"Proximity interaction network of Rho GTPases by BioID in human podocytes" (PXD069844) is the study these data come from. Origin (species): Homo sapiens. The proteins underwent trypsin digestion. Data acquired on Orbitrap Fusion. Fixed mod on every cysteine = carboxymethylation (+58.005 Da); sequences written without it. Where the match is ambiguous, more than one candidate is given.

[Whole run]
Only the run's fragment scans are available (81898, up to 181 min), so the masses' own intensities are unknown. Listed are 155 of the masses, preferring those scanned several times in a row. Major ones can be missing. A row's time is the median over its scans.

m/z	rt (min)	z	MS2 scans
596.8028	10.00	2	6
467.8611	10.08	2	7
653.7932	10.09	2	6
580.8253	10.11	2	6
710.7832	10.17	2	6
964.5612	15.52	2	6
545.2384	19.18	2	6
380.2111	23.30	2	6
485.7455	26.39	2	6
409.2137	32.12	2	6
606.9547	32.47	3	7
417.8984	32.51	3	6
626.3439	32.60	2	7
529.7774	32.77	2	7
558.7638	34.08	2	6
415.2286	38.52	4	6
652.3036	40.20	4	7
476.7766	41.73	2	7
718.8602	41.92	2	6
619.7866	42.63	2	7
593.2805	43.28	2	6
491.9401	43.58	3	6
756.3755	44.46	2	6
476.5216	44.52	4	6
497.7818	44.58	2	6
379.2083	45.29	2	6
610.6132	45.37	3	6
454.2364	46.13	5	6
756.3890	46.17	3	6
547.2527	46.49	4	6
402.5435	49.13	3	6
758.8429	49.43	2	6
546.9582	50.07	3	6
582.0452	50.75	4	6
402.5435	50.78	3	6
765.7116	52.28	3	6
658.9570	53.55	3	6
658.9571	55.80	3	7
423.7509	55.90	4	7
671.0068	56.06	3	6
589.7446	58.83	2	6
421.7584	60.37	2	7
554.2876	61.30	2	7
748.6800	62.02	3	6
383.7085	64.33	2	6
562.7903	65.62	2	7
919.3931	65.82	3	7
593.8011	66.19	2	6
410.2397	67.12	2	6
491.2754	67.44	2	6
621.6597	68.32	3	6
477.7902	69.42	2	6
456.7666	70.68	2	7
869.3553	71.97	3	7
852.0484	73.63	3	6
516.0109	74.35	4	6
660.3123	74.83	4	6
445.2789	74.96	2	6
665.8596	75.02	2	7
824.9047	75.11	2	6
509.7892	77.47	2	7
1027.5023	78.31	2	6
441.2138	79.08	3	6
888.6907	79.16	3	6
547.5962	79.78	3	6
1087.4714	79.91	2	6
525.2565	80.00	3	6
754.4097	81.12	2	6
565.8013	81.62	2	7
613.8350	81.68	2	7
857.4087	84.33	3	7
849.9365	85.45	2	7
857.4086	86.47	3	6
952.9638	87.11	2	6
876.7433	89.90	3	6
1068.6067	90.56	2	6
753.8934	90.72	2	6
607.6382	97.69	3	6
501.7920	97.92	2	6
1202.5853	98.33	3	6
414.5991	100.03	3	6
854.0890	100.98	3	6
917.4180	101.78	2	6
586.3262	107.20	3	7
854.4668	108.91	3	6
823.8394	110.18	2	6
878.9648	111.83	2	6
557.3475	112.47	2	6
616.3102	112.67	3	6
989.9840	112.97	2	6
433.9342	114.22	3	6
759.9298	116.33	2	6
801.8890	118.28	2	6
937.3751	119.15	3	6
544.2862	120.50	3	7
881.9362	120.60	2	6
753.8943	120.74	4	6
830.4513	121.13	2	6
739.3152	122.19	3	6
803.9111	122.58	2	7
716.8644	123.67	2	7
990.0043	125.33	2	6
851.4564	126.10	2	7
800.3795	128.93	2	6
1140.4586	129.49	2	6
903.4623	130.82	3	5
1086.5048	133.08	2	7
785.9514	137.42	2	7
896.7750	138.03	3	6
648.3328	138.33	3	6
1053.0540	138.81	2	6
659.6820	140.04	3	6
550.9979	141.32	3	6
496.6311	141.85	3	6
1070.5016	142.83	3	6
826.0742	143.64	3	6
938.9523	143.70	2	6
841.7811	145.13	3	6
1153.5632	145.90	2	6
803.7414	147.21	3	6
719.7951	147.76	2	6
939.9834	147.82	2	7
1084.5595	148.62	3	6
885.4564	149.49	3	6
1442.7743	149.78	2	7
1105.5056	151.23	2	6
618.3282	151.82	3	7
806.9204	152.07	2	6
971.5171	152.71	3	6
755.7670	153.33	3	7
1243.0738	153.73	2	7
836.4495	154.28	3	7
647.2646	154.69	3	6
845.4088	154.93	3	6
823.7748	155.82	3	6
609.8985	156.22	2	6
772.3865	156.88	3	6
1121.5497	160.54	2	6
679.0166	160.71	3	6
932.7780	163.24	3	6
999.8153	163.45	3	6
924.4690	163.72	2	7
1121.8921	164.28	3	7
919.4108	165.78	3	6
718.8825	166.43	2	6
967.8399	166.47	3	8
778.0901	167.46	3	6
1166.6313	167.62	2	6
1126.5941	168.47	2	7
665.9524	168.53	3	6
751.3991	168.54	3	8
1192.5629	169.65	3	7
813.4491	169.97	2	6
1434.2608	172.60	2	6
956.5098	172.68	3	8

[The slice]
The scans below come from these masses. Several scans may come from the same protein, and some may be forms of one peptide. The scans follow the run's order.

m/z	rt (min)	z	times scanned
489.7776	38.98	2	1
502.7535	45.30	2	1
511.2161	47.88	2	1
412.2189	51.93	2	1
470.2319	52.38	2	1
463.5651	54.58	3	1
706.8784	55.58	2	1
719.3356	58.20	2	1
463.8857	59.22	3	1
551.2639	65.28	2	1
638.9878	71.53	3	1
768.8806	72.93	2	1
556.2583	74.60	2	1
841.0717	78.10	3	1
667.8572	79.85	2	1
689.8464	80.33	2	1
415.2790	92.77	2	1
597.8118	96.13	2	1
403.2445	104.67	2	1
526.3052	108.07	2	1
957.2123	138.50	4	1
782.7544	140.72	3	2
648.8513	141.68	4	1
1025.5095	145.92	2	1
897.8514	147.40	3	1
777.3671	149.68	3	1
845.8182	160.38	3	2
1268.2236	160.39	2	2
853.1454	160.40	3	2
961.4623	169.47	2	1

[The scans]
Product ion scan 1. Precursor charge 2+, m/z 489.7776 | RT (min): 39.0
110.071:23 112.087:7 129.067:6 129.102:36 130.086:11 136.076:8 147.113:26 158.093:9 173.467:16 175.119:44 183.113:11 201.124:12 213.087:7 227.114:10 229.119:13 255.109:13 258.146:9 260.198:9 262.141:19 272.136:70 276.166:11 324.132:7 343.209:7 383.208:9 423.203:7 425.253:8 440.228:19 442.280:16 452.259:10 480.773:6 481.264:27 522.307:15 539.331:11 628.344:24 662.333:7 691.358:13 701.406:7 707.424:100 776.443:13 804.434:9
Suggested sequence: RDPAPPGLR
How sure: confident, 99%
Alternative assignments: none close
Peak assignments: y7 = 707.42; b2 = 272.14; y1 = 175.12; prec-NH3²⁺ = 481.26; b4 = 440.23; y4 = 442.28; y5-NH3 = 522.31; b7 = 691.36; b2-NH3 = 255.11; a8 = 776.44; y5 = 539.33; b8 = 804.43; y1-NH3 = 158.09; y4-NH3 = 425.25; int DP = 213.09; R-NH3 immonium = 112.09; b4-NH3 = 423.20; prec-H2O²⁺ = 480.77

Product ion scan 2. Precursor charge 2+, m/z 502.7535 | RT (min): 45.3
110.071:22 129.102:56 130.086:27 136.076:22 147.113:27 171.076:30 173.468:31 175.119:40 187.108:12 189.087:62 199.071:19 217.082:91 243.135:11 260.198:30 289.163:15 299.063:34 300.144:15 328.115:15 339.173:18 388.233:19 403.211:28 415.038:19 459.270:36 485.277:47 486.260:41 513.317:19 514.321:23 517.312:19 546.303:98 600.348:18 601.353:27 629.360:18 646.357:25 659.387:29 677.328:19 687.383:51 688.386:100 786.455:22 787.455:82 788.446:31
Suggested sequence: ESELSAVNR
How sure: confident, 99%
Alternative assignments: none close
Peak assignments: y5 = 546.30; b2 = 217.08; a2 = 189.09; y1 = 175.12; y4 = 459.27; y6 = 659.39; y3 = 388.23; b2-H2O = 199.07; b3-H2O = 328.12; y2 = 289.16

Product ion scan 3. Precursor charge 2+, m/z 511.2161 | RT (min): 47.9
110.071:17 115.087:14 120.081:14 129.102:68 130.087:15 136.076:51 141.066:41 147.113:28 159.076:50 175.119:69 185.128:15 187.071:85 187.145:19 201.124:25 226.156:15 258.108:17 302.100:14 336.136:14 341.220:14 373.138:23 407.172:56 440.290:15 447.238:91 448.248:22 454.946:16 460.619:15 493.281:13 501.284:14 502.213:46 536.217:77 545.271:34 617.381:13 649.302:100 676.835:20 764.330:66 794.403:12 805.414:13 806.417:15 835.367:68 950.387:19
Suggested sequence: ADADLEACR
How sure: confident, 99%
Alternative assignments: none close
Peak assignments: y5 = 649.30; b2 = 187.07; y4 = 536.22; y1 = 175.12; y7 = 835.37; y6 = 764.33; y3 = 407.17; a2 = 159.08; prec-H2O²⁺ = 502.21; b4 = 373.14; y8 = 950.39; b3 = 258.11; y2 = 336.14; int DAD = 302.10

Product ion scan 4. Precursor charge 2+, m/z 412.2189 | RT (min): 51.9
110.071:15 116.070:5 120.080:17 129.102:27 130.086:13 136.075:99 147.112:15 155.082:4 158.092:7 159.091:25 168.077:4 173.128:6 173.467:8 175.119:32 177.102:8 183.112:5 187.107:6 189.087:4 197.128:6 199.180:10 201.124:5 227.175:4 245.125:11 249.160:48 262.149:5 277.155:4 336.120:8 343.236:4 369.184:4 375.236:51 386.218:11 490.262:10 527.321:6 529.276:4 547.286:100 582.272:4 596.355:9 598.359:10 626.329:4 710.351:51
Suggested sequence: LYGDISR
How sure: confident, 99%
Alternative assignments: none close
Peak assignments: y5 = 547.29; Y immonium = 136.08; y6 = 710.35; y3 = 375.24; a2 = 249.16; y1 = 175.12; y2-NH3 = 245.13; y4 = 490.26; int YGD = 336.12; y1-NH3 = 158.09; int IS-CO = 173.13; y2 = 262.15; int IS-H2O = 183.11; int IS = 201.12; y5-H2O = 529.28; b2 = 277.16

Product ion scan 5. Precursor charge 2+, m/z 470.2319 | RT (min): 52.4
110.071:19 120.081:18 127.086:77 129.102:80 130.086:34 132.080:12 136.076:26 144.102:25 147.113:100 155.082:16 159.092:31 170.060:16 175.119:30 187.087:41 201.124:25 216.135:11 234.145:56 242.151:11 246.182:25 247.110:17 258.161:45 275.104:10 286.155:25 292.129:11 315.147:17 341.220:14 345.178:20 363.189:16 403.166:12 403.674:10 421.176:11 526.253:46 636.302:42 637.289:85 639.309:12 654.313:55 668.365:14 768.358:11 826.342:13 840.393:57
Suggested sequence: VWQYESK
How sure: confident, 99%
Alternative assignments: none close
Peak assignments: y1 = 147.11; y5-NH3 = 637.29; y1-H2O = 129.10; y6 = 840.39; y2 = 234.15; y5 = 654.31; y4 = 526.25; a2 = 258.16; y5-H2O = 636.30; y1-NH3 = 130.09; W immonium = 159.09; Y immonium = 136.08; b2 = 286.16; y3-H2O = 345.18; int WQ = 315.15; y3 = 363.19; int QYE-H2O = 403.17; y2-H2O = 216.14; int QYE = 421.18; int QY = 292.13

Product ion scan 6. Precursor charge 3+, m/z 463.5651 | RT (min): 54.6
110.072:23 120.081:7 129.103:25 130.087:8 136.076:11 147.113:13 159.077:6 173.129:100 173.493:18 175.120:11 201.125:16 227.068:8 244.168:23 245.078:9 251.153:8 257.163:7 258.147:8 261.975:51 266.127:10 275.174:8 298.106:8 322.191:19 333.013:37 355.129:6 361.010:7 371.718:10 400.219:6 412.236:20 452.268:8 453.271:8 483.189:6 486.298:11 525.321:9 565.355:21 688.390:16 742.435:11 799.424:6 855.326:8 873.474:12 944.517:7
Suggested sequence: TVEDAGQYLHQK
How sure: confident, 99%
Alternative assignments: none close
Peak assignments: a2 = 173.13; y1-H2O = 129.10; H immonium = 110.07; y3 = 412.24; b2 = 201.13; y5 = 688.39; y1 = 147.11; y7 = 873.47; Y immonium = 136.08; int HQ = 266.13; y4 = 525.32; int ED = 245.08; y2-NH3 = 258.15; int LH = 251.15; int ED-H2O = 227.07; y2 = 275.17; y1-NH3 = 130.09; y2-H2O = 257.16; y8 = 944.52; y6-NH3 = 799.42; y6-NH3²⁺ = 400.22

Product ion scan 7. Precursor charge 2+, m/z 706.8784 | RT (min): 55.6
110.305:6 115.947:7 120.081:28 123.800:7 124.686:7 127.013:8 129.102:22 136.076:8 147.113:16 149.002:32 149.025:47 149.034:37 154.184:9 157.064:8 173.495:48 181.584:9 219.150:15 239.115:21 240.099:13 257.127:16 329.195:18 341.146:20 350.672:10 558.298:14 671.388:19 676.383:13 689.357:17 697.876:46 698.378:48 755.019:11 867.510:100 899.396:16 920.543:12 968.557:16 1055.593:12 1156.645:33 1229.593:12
Suggested sequence: QQTSTPVLTQPGR
How sure: confident, 99%
Alternative assignments: none close
Peak assignments: y8 = 867.51; prec-NH3²⁺ = 698.38; prec-H2O²⁺ = 697.88; y11 = 1156.65; b2-H2O = 239.12; b3-NH3 = 341.15; y6 = 671.39; y3 = 329.20; y9 = 968.56; b2 = 257.13; y5 = 558.30; b2-NH3 = 240.10; y10 = 1055.59

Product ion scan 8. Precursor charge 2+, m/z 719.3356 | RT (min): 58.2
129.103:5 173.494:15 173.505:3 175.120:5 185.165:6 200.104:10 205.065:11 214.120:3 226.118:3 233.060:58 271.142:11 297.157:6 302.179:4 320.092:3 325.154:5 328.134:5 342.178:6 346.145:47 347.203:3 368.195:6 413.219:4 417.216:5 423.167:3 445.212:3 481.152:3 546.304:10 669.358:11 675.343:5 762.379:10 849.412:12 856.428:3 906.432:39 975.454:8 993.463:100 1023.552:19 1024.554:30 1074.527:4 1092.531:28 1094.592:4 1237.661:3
Suggested sequence: CALVSGSSEAQTAR
How sure: confident, 99%
Alternative assignments: none close
Peak assignments: y10 = 993.46; b2 = 233.06; b3 = 346.15; y9 = 906.43; y11 = 1092.53; y8 = 849.41; a2 = 205.07; y7 = 762.38; int AQ = 200.10; y5 = 546.30; y10-H2O = 975.45; y6 = 675.34; y1 = 175.12; b3-H2O = 328.13; a4 = 417.22; y11-H2O = 1074.53; y3 = 347.20; b4 = 445.21

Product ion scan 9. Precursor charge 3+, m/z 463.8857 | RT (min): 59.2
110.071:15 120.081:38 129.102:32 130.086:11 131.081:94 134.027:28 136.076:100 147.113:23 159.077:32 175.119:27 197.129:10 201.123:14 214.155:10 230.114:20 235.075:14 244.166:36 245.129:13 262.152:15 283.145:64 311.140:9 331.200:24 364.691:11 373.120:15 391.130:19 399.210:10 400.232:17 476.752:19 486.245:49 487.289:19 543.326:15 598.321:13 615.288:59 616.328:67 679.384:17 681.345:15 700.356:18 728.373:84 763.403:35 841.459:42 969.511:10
Suggested sequence: SACTQILESHSR
How sure: confident, 99%
Alternative assignments: none close
Peak assignments: a2 = 131.08; y6 = 728.37; y5 = 615.29; y4 = 486.25; y7 = 841.46; b2 = 159.08; y1 = 175.12; int TQ = 230.11; y8-NH3²⁺ = 476.75; int CTQ = 391.13; int CTQ-H2O = 373.12; H immonium = 110.07; y2 = 262.15; y2-NH3 = 245.13; y6²⁺ = 364.69; y3 = 399.21; y8 = 969.51

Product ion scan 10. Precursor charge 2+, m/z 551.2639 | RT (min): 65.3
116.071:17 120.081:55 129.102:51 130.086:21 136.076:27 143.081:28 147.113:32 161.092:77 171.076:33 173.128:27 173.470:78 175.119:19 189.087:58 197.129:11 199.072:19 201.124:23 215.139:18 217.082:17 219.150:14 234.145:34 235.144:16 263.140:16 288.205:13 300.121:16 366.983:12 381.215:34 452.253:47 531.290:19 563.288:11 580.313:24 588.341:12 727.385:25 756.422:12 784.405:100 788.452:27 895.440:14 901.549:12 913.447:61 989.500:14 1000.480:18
Suggested sequence: TSEGFQAFSK
How sure: confident, 99%
Alternative assignments: none close
Peak assignments: y7 = 784.41; a2 = 161.09; y8 = 913.45; b2 = 189.09; F immonium = 120.08; y1-H2O = 129.10; y4 = 452.25; y2 = 234.15; y3 = 381.22; b2-H2O = 171.08; y1 = 147.11; y6 = 727.39; y5 = 580.31; y1-NH3 = 130.09; int SE-H2O = 199.07; y9 = 1000.48; int SE = 217.08; b3-H2O = 300.12; y8-H2O = 895.44; y5-NH3 = 563.29

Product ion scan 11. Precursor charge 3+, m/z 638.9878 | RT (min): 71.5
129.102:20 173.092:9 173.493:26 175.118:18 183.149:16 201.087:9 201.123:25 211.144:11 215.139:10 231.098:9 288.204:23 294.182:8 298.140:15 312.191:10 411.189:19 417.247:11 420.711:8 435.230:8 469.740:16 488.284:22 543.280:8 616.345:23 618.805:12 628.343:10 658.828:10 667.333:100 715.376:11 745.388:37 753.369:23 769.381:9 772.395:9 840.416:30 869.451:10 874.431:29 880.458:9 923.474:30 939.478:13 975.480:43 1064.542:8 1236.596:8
Suggested sequence: LKDDAPEAVTEEQAELR as its M+1 isotope
How sure: confident, 99%
Alternative assignments: none close
Peak assignments: y8 = 975.48; y6 = 745.39; b8 = 840.42; y7 = 874.43; y5 = 616.35; y2 = 288.20; y4 = 488.28; y1 = 175.12; int APE = 298.14; b9 = 939.48; y3 = 417.25; b7 = 769.38; b5 = 543.28; b8²⁺ = 420.71

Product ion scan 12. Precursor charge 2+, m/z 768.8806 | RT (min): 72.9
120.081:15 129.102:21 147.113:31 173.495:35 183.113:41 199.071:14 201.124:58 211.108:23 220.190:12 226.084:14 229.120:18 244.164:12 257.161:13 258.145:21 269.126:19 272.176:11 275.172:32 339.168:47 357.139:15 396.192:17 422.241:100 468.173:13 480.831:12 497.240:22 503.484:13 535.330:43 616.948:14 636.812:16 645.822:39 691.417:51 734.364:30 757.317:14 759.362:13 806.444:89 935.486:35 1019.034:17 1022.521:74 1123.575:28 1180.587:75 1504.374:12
Suggested sequence: EVQGTSEN(+0.98)GVIFQK
How sure: confident, 99%
Alternative assignments: none close
Peak assignments: y3 = 422.24; y7 = 806.44; y11 = 1180.59; y9 = 1022.52; a2 = 201.12; y6 = 691.42; b3-H2O = 339.17; y4 = 535.33; y12-H2O²⁺ = 645.82; y8 = 935.49; y2 = 275.17; y1 = 147.11; y10 = 1123.58; b2-H2O = 211.11; b5-H2O = 497.24; y1-H2O = 129.10; y2-NH3 = 258.15; b2 = 229.12; b4-H2O = 396.19; F immonium = 120.08; y2-H2O = 257.16

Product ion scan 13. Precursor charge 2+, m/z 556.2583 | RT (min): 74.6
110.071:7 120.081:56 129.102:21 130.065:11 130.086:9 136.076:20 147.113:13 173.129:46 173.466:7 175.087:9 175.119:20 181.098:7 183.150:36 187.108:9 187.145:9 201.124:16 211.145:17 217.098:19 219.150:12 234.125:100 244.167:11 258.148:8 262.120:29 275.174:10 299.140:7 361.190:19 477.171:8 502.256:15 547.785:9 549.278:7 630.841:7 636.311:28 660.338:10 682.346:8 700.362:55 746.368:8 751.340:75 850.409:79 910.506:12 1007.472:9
Suggested sequence: NFVDSCLQK
How sure: confident, 99%
Alternative assignments: none close
Peak assignments: a2 = 234.13; y7 = 850.41; y6 = 751.34; F immonium = 120.08; b2 = 262.12; y5 = 636.31; y1-H2O = 129.10; b3 = 361.19; y1 = 147.11; y2 = 275.17; y1-NH3 = 130.09; y2-NH3 = 258.15; int DSCL = 477.17; y4 = 549.28

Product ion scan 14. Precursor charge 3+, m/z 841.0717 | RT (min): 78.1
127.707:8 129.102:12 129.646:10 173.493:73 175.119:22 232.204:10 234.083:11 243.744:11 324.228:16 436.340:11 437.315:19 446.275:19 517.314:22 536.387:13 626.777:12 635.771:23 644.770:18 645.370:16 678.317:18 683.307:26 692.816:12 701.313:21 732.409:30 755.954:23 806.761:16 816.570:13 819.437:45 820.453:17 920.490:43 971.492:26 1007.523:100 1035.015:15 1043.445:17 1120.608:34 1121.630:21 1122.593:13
Suggested sequence: SSHLEETGSDSGTLLSTSSQASLAR
How sure: confident, 99%
Alternative assignments: none close
Peak assignments: y10 = 1007.52; y8 = 819.44; y9 = 920.49; y11 = 1120.61; y7 = 732.41; b6 = 683.31; b13-H2O²⁺ = 635.77; y1 = 175.12; y5 = 517.31; b14²⁺ = 701.31; y4 = 446.28; b13²⁺ = 644.77; b10 = 1043.45; y6 = 645.37

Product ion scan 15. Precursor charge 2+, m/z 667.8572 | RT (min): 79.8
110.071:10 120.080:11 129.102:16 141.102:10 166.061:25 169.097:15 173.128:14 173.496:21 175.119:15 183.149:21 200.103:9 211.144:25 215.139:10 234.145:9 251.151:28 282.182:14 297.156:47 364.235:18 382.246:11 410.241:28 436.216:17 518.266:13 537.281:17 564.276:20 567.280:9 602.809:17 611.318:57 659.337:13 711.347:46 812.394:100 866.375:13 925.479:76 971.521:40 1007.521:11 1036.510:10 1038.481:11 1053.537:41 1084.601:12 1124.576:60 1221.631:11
Suggested sequence: LPAQLTFQSSSR
How sure: confident, 99%
Alternative assignments: none close
Peak assignments: y7 = 812.39; y8 = 925.48; y10 = 1124.58; y11²⁺ = 611.32; int PAQ = 297.16; y6 = 711.35; y9 = 1053.54; b4 = 410.24; b2 = 211.14; a2 = 183.15; y5 = 564.28; y11-NH3²⁺ = 602.81; y4 = 436.22; int PA = 169.10; y1 = 175.12; b3 = 282.18; y9-H2O²⁺ = 518.27; F immonium = 120.08; y11 = 1221.63; a4 = 382.25; y9-NH3 = 1036.51; int LT = 215.14; int PA-CO = 141.10; int AQ = 200.10

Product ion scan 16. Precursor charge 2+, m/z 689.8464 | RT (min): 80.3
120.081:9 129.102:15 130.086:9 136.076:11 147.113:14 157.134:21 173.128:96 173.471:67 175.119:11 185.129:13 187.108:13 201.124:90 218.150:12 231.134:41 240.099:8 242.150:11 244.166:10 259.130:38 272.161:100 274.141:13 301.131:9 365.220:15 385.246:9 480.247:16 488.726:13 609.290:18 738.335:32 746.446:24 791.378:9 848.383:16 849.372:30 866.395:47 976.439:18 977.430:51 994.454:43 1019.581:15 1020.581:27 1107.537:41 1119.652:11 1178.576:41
Suggested sequence: SLALQQEEDFAK
How sure: confident, 99%
Alternative assignments: none close
Peak assignments: b3 = 272.16; a2 = 173.13; b2 = 201.12; y8-NH3 = 977.43; y7 = 866.40; y8 = 994.45; y10 = 1178.58; y9 = 1107.54; y6 = 738.34; y7-NH3 = 849.37; int LA-CO = 157.13; y5 = 609.29; y8-H2O = 976.44; y7-H2O = 848.38; y4 = 480.25; y1-H2O = 129.10; y3 = 365.22; y1 = 147.11; y8-H2O²⁺ = 488.73; int LA = 185.13; y2 = 218.15; int LQ = 242.15; a3 = 244.17; b4 = 385.25; F immonium = 120.08; y1-NH3 = 130.09

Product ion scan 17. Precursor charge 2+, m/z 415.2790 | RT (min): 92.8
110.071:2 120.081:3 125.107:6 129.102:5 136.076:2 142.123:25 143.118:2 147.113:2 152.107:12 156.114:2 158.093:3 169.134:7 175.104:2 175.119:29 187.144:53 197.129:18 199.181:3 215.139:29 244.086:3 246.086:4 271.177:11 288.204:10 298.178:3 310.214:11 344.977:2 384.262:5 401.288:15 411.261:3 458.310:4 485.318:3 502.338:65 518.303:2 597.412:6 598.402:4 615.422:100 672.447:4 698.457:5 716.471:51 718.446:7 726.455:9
Suggested sequence: LTLTILR
How sure: confident, 98%
Alternative assignments: none close
Peak assignments: y5 = 615.42; y4 = 502.34; a2 = 187.14; y6 = 716.47; y1 = 175.12; b2 = 215.14; b2-H2O = 197.13; y3 = 401.29; b3-H2O = 310.21; y2-NH3 = 271.18; y2 = 288.20; y5-H2O = 597.41; y3-NH3 = 384.26; y6-H2O = 698.46; y5-NH3 = 598.40; y1-NH3 = 158.09; b4-H2O = 411.26

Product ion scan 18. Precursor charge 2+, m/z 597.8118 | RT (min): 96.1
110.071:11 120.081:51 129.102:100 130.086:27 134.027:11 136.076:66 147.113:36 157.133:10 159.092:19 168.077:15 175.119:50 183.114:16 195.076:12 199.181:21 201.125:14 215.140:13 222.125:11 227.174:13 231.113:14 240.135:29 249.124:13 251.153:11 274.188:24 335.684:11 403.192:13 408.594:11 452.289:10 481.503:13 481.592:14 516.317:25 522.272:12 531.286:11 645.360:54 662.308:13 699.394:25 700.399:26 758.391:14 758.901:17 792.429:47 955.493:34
Suggested sequence: (-17.03)-QKYFELEVR
How sure: confident, 99%
Alternative assignments: none close
Peak assignments: Y immonium = 136.08; y5 = 645.36; F immonium = 120.08; y1 = 175.12; y6 = 792.43; y7 = 955.49; b2 = 240.14; y4 = 516.32; y2 = 274.19; b2-H2O = 222.13

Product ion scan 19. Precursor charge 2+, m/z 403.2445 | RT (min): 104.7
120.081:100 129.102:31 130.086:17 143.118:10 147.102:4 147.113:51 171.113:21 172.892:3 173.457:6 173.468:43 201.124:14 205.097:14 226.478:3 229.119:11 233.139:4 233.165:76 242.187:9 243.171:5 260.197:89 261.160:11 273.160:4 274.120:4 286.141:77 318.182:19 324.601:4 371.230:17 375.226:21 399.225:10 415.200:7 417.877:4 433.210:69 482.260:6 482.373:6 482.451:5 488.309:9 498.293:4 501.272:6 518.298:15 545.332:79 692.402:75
Suggested sequence: IFGLDIK
How sure: possible, 50%
Alternative assignments: IFGLDLK - possible, 50%
Peak assignments for the first candidate: F immonium = 120.08; y2 = 260.20; y5 = 545.33; int GLD = 286.14; a2 = 233.17; y6 = 692.40; int FGLD = 433.21; y1 = 147.11; y1-H2O = 129.10; y3 = 375.23; int GL = 171.11; b3 = 318.18; y1-NH3 = 130.09; int LD-CO = 201.12; int FG = 205.10; b2 = 261.16; int LD = 229.12; int GLDI = 399.23; int GL-CO = 143.12; y2-H2O = 242.19; y4 = 488.31; y2-NH3 = 243.17

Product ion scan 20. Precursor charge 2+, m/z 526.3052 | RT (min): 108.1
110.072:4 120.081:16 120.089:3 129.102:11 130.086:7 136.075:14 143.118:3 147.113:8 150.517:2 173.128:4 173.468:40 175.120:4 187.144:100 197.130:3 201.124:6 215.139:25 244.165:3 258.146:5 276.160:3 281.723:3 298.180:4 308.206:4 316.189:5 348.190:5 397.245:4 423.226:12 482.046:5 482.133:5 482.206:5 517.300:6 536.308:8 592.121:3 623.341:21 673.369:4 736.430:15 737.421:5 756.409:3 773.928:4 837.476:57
Suggested sequence: TLTLSLFEK
How sure: confident, 99%
Alternative assignments: none close
Peak assignments: a2 = 187.14; y7 = 837.48; b2 = 215.14; y5 = 623.34; F immonium = 120.08; y6 = 736.43; y3 = 423.23; y1-H2O = 129.10; y1 = 147.11; y4 = 536.31; y1-NH3 = 130.09; int LS = 201.12; prec-H2O²⁺ = 517.30; y2-H2O = 258.15; int SLF = 348.19; b3 = 316.19; b3-H2O = 298.18; int LS-CO = 173.13; b2-H2O = 197.13; y2 = 276.16

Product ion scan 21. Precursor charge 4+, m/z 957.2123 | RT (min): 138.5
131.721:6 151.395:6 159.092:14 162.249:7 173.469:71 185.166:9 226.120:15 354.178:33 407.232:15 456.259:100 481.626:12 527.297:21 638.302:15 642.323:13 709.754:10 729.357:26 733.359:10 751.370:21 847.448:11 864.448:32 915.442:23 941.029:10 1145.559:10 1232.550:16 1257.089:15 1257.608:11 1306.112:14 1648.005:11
Suggested sequence: VLTCYLLPQQPPPSLEDAGQQGSLSETWSDAPPSR
How sure: possible, 60%
Alternative assignments: other - possible, 40%
Peak assignments: y4 = 456.26; int PQQ = 354.18; b7 = 864.45; y7 = 729.36; y8 = 915.44; y5 = 527.30; b6 = 751.37; y11 = 1232.55; int PQ = 226.12; W immonium = 159.09; y6 = 642.32; b6-H2O = 733.36; a2 = 185.17

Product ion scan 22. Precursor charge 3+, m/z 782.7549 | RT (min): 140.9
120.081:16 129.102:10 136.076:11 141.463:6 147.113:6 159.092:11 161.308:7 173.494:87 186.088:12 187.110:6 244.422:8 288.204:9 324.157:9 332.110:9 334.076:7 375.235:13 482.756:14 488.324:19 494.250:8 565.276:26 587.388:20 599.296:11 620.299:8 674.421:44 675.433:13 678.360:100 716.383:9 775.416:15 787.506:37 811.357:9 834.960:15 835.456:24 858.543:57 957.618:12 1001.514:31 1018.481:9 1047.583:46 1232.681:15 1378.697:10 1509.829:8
Suggested sequence: NHLEALPPEIGGCVALSVLSLR
How sure: confident, 99%
Alternative assignments: none close
Peak assignments: b6 = 678.36; y8 = 858.54; y6 = 674.42; y7 = 787.51; b9 = 1001.51; b5 = 565.28; y16²⁺ iso1 = 835.46; y5 = 587.39; y4 = 488.32; b7 = 775.42; y12 = 1232.68; y16²⁺ = 834.96; y3 = 375.24; y9 = 957.62; y2 = 288.20; int PPE = 324.16; int SV = 187.11

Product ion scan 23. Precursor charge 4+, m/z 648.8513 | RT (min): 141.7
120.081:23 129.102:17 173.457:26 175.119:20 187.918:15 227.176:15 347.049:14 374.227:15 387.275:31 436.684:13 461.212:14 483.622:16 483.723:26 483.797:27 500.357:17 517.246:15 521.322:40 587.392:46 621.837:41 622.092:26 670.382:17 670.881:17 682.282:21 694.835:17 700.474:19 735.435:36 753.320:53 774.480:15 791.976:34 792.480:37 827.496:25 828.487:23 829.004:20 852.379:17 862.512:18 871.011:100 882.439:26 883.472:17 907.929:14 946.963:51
Suggested sequence: DATHQEAVSALLRPCLELSLLVR
How sure: confident, 99%
Alternative assignments: none close
Peak assignments: y15²⁺ = 871.01; b7 = 753.32; b17²⁺ = 946.96; y5 = 587.39; y13²⁺ iso1 = 792.48; y12²⁺ = 735.44; y13²⁺ = 791.98; y3 = 387.28; b16²⁺ = 882.44; y14²⁺ = 827.50; b6 = 682.28; y1 = 175.12; y6 = 700.47; y11-NH3²⁺ iso1 = 670.88; b8 = 852.38; y4 = 500.36; y11-NH3²⁺ = 670.38; int LL = 227.18; b9-H2O²⁺ = 461.21

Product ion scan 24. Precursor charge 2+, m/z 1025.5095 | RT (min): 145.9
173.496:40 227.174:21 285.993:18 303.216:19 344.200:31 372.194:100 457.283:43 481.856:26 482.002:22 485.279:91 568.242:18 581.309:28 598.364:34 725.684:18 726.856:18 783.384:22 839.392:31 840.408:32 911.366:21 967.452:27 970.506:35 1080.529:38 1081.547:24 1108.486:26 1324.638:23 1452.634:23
Suggested sequence: (-17.03)-QFLLLENEIQEEYDRK
How sure: confident, 99%
Alternative assignments: none close
Peak assignments: b3 = 372.19; b4 = 485.28; a4 = 457.28; y8 = 1080.53; b8 = 970.51; b5 = 598.36; a3 = 344.20; y6 = 839.39; y4 = 581.31; y7 = 967.45; y12²⁺ = 783.38; y2 = 303.22

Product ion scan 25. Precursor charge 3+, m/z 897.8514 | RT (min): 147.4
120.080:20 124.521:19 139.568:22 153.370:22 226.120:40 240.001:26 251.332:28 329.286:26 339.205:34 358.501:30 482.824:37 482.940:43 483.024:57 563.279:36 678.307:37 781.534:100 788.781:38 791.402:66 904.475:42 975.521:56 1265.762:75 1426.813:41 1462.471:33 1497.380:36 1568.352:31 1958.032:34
Suggested sequence: RLLSVVLPTASQPQLLALLDSATER
How sure: probable, 90%
Alternative assignments: none close
Peak assignments: b7 = 781.53; b12 = 1265.76; y7 = 791.40; y9 = 975.52; y8 = 904.48; y13 = 1426.81; int QP = 226.12; y6 = 678.31; y5 = 563.28; int PQL = 339.21

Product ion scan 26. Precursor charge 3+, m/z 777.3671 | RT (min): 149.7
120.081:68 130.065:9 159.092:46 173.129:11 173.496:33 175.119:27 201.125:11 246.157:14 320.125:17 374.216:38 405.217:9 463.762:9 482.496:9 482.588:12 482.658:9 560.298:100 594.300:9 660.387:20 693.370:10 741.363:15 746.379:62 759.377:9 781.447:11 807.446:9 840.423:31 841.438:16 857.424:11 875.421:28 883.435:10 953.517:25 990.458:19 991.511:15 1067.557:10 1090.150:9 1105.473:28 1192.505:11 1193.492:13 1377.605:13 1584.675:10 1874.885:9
Suggested sequence: (+42.01)-YGDILHVINASDDEWWQAR
How sure: likely, 80%
Alternative assignments: other - unlikely, 20%
Peak assignments: y4 = 560.30; y5 = 746.38; W immonium = 159.09; y3 = 374.22; b7 = 840.42; y6 = 875.42; y8 = 1105.47; y1 = 175.12; b8 = 953.52; y7 = 990.46; b6 = 741.36; y2 = 246.16; y11 = 1377.61; y9 = 1192.51; y6-H2O = 857.42; b9 = 1067.56

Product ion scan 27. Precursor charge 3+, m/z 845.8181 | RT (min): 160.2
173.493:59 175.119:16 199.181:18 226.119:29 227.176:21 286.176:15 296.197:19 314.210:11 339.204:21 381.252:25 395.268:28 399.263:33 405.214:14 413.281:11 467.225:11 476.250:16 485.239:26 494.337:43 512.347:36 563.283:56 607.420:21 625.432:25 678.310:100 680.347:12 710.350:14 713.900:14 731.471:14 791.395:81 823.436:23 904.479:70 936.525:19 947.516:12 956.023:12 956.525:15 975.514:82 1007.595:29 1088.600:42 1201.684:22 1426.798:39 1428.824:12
Relative to scan 25, this peptide measures about 156.10 Da lighter. Shared peaks include scan 25's y5, y6, y7, y8, y9 and y13. Moved by the same mass: scan 25's b7 to 625.43 (b6 here).
Suggested sequence: LLSVVLPTASQPQLLALLDSATER
How sure: confident, 99%
Alternative assignments: none close
Peak assignments: y6 = 678.31; y9 = 975.51; y7 = 791.40; y8 = 904.48; y5 = 563.28; b5-H2O = 494.34; y10 = 1088.60; y13 = 1426.80; b5 = 512.35; int LSVV = 399.26; int QP = 226.12; b4-H2O = 395.27; int PTASQ = 485.24; b6 = 625.43; y11 = 1201.68; b2 = 227.18; int PQL = 339.20; b6-H2O = 607.42; b3-H2O = 296.20; a2 = 199.18; y4 = 476.25; y1 = 175.12; int SVV = 286.18; y18²⁺ iso1 = 956.53; y3 = 405.21; y13²⁺ = 713.90; y18-NH3²⁺ = 947.52; y18²⁺ = 956.02; b3 = 314.21; b4 = 413.28

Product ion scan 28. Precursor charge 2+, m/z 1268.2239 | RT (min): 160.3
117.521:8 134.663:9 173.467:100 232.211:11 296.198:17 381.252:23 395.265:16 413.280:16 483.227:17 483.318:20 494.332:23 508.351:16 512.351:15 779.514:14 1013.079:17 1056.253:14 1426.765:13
Suggested sequence: LLSVVLPTASQPQLLALLDSATER
How sure: possible, 60%
Alternative assignments: other - possible, 40%
Peak assignments: b5-H2O = 494.33; b3-H2O = 296.20; b4 = 413.28; b4-H2O = 395.27; b5 = 512.35; y13 = 1426.77

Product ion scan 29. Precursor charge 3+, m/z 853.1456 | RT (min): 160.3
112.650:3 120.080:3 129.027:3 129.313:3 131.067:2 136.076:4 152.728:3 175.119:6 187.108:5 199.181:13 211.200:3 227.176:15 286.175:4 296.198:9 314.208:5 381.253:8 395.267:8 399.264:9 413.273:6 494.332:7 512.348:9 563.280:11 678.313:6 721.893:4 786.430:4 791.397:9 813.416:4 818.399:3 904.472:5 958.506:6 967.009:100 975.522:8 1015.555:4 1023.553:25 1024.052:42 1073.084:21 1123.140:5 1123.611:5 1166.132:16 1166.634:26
Suggested sequence: no reliable match

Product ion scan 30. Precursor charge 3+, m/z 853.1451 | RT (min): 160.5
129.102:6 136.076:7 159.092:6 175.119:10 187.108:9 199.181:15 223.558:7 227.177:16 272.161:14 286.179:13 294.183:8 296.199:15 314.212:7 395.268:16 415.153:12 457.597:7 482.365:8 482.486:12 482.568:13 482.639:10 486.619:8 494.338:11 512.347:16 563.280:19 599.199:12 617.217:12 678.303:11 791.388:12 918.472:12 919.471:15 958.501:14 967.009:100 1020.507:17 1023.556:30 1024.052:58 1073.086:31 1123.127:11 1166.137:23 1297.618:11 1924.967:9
Suggested sequence: none found

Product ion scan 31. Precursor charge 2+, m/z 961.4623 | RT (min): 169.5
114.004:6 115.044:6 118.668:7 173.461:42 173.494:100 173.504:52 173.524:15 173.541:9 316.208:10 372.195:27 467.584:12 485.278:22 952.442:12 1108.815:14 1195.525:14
Relative to scan 24, this peptide measures about 128.09 Da lighter. Recurring here: that scan's b3 and b4. Shifted by that mass: that scan's y8 to 952.44 (y7 here).
Suggested sequence: (-17.03)-QFLLLENEIQEEYDR
How sure: probable, 90%
Alternative assignments: none close
Peak assignments: b3 = 372.20; b4 = 485.28; y9 = 1195.53; y7 = 952.44

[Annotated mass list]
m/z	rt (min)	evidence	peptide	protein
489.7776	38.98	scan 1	RDPAPPGLR	SCRIB
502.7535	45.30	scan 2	ESELSAVNR	ARHGAP21
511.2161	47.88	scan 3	ADADLEACR	EVC2
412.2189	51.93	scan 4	LYGDISR	EVC2
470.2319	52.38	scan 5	VWQYESK	EVC2
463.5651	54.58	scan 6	TVEDAGQYLHQK	EVC2
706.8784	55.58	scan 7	QQTSTPVLTQPGR	ARHGAP21
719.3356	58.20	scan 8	CALVSGSSEAQTAR	EVC2
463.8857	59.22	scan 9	SACTQILESHSR	EVC2
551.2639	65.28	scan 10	TSEGFQAFSK	EVC2
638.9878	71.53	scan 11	LKDDAPEAVTEEQAELR as its M+1 isotope	EVC2
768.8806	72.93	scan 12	EVQGTSEN(+0.98)GVIFQK	EVC2
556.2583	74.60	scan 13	NFVDSCLQK	TAOK1 (or a close relative)
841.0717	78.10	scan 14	SSHLEETGSDSGTLLSTSSQASLAR	ARHGAP21
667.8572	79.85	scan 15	LPAQLTFQSSSR	EVC2
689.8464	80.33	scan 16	SLALQQEEDFAK	EVC2
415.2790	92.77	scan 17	LTLTILR	SCRIB (or a close relative)
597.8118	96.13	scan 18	(-17.03)-QKYFELEVR	SCRIB
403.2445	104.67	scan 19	IFGLDIK (I or L uncertain)	MTARC2 (or a close relative)
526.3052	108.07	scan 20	TLTLSLFEK	EVC2
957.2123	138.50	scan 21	VLTCYLLPQQPPPSLEDAGQQGSLSETWSDAPPSR (uncertain)	SCRIB, if the peptide is right
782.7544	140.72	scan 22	NHLEALPPEIGGCVALSVLSLR	SCRIB
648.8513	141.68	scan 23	DATHQEAVSALLRPCLELSLLVR	SCRIB
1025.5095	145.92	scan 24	(-17.03)-QFLLLENEIQEEYDRK	EVC2
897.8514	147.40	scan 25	RLLSVVLPTASQPQLLALLDSATER	EVC2
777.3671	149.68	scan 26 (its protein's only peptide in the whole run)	(+42.01)-YGDILHVINASDDEWWQAR (uncertain)	DLG2 (or a close relative), if the peptide is right (rests on one peptide)
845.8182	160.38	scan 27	LLSVVLPTASQPQLLALLDSATER	EVC2
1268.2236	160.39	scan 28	LLSVVLPTASQPQLLALLDSATER (uncertain)	EVC2, if the peptide is right
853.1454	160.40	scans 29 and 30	unknown	-
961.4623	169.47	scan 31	(-17.03)-QFLLLENEIQEEYDR	EVC2

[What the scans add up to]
- Scans 1, 17, 18, 22 and 23: 5 peptides of Protein scribble homolog (SCRIB, Q14160). These scans cover residues 322-343, 727-733, 1068-1099 and 1358-1366 of its 1655 residues. 1 of the peptides could also come from a close relative. Scan 21 may belong here too.
- Scans 2, 7 and 14: 3 peptides of Rho GTPase-activating protein 21 (ARHGAP21, Q5T5U3). These scans cover residues 230-242, 1536-1560 and 1829-1837 of its 1958 residues.
- Scans 3, 4, 5, 6, 8, 9, 10, 11, 12, 15, 16, 20, 24, 25, 27 and 31: 16 peptides of Limbin (EVC2, Q86UK5). These scans cover residues 150-184, 222-231, 261-272, 336-342, 391-399, 435-450, 513-524, 699-710, 738-746, 810-826, 1008-1019 and 1141-1165 of its 1308 residues. Scan 28 may belong here too.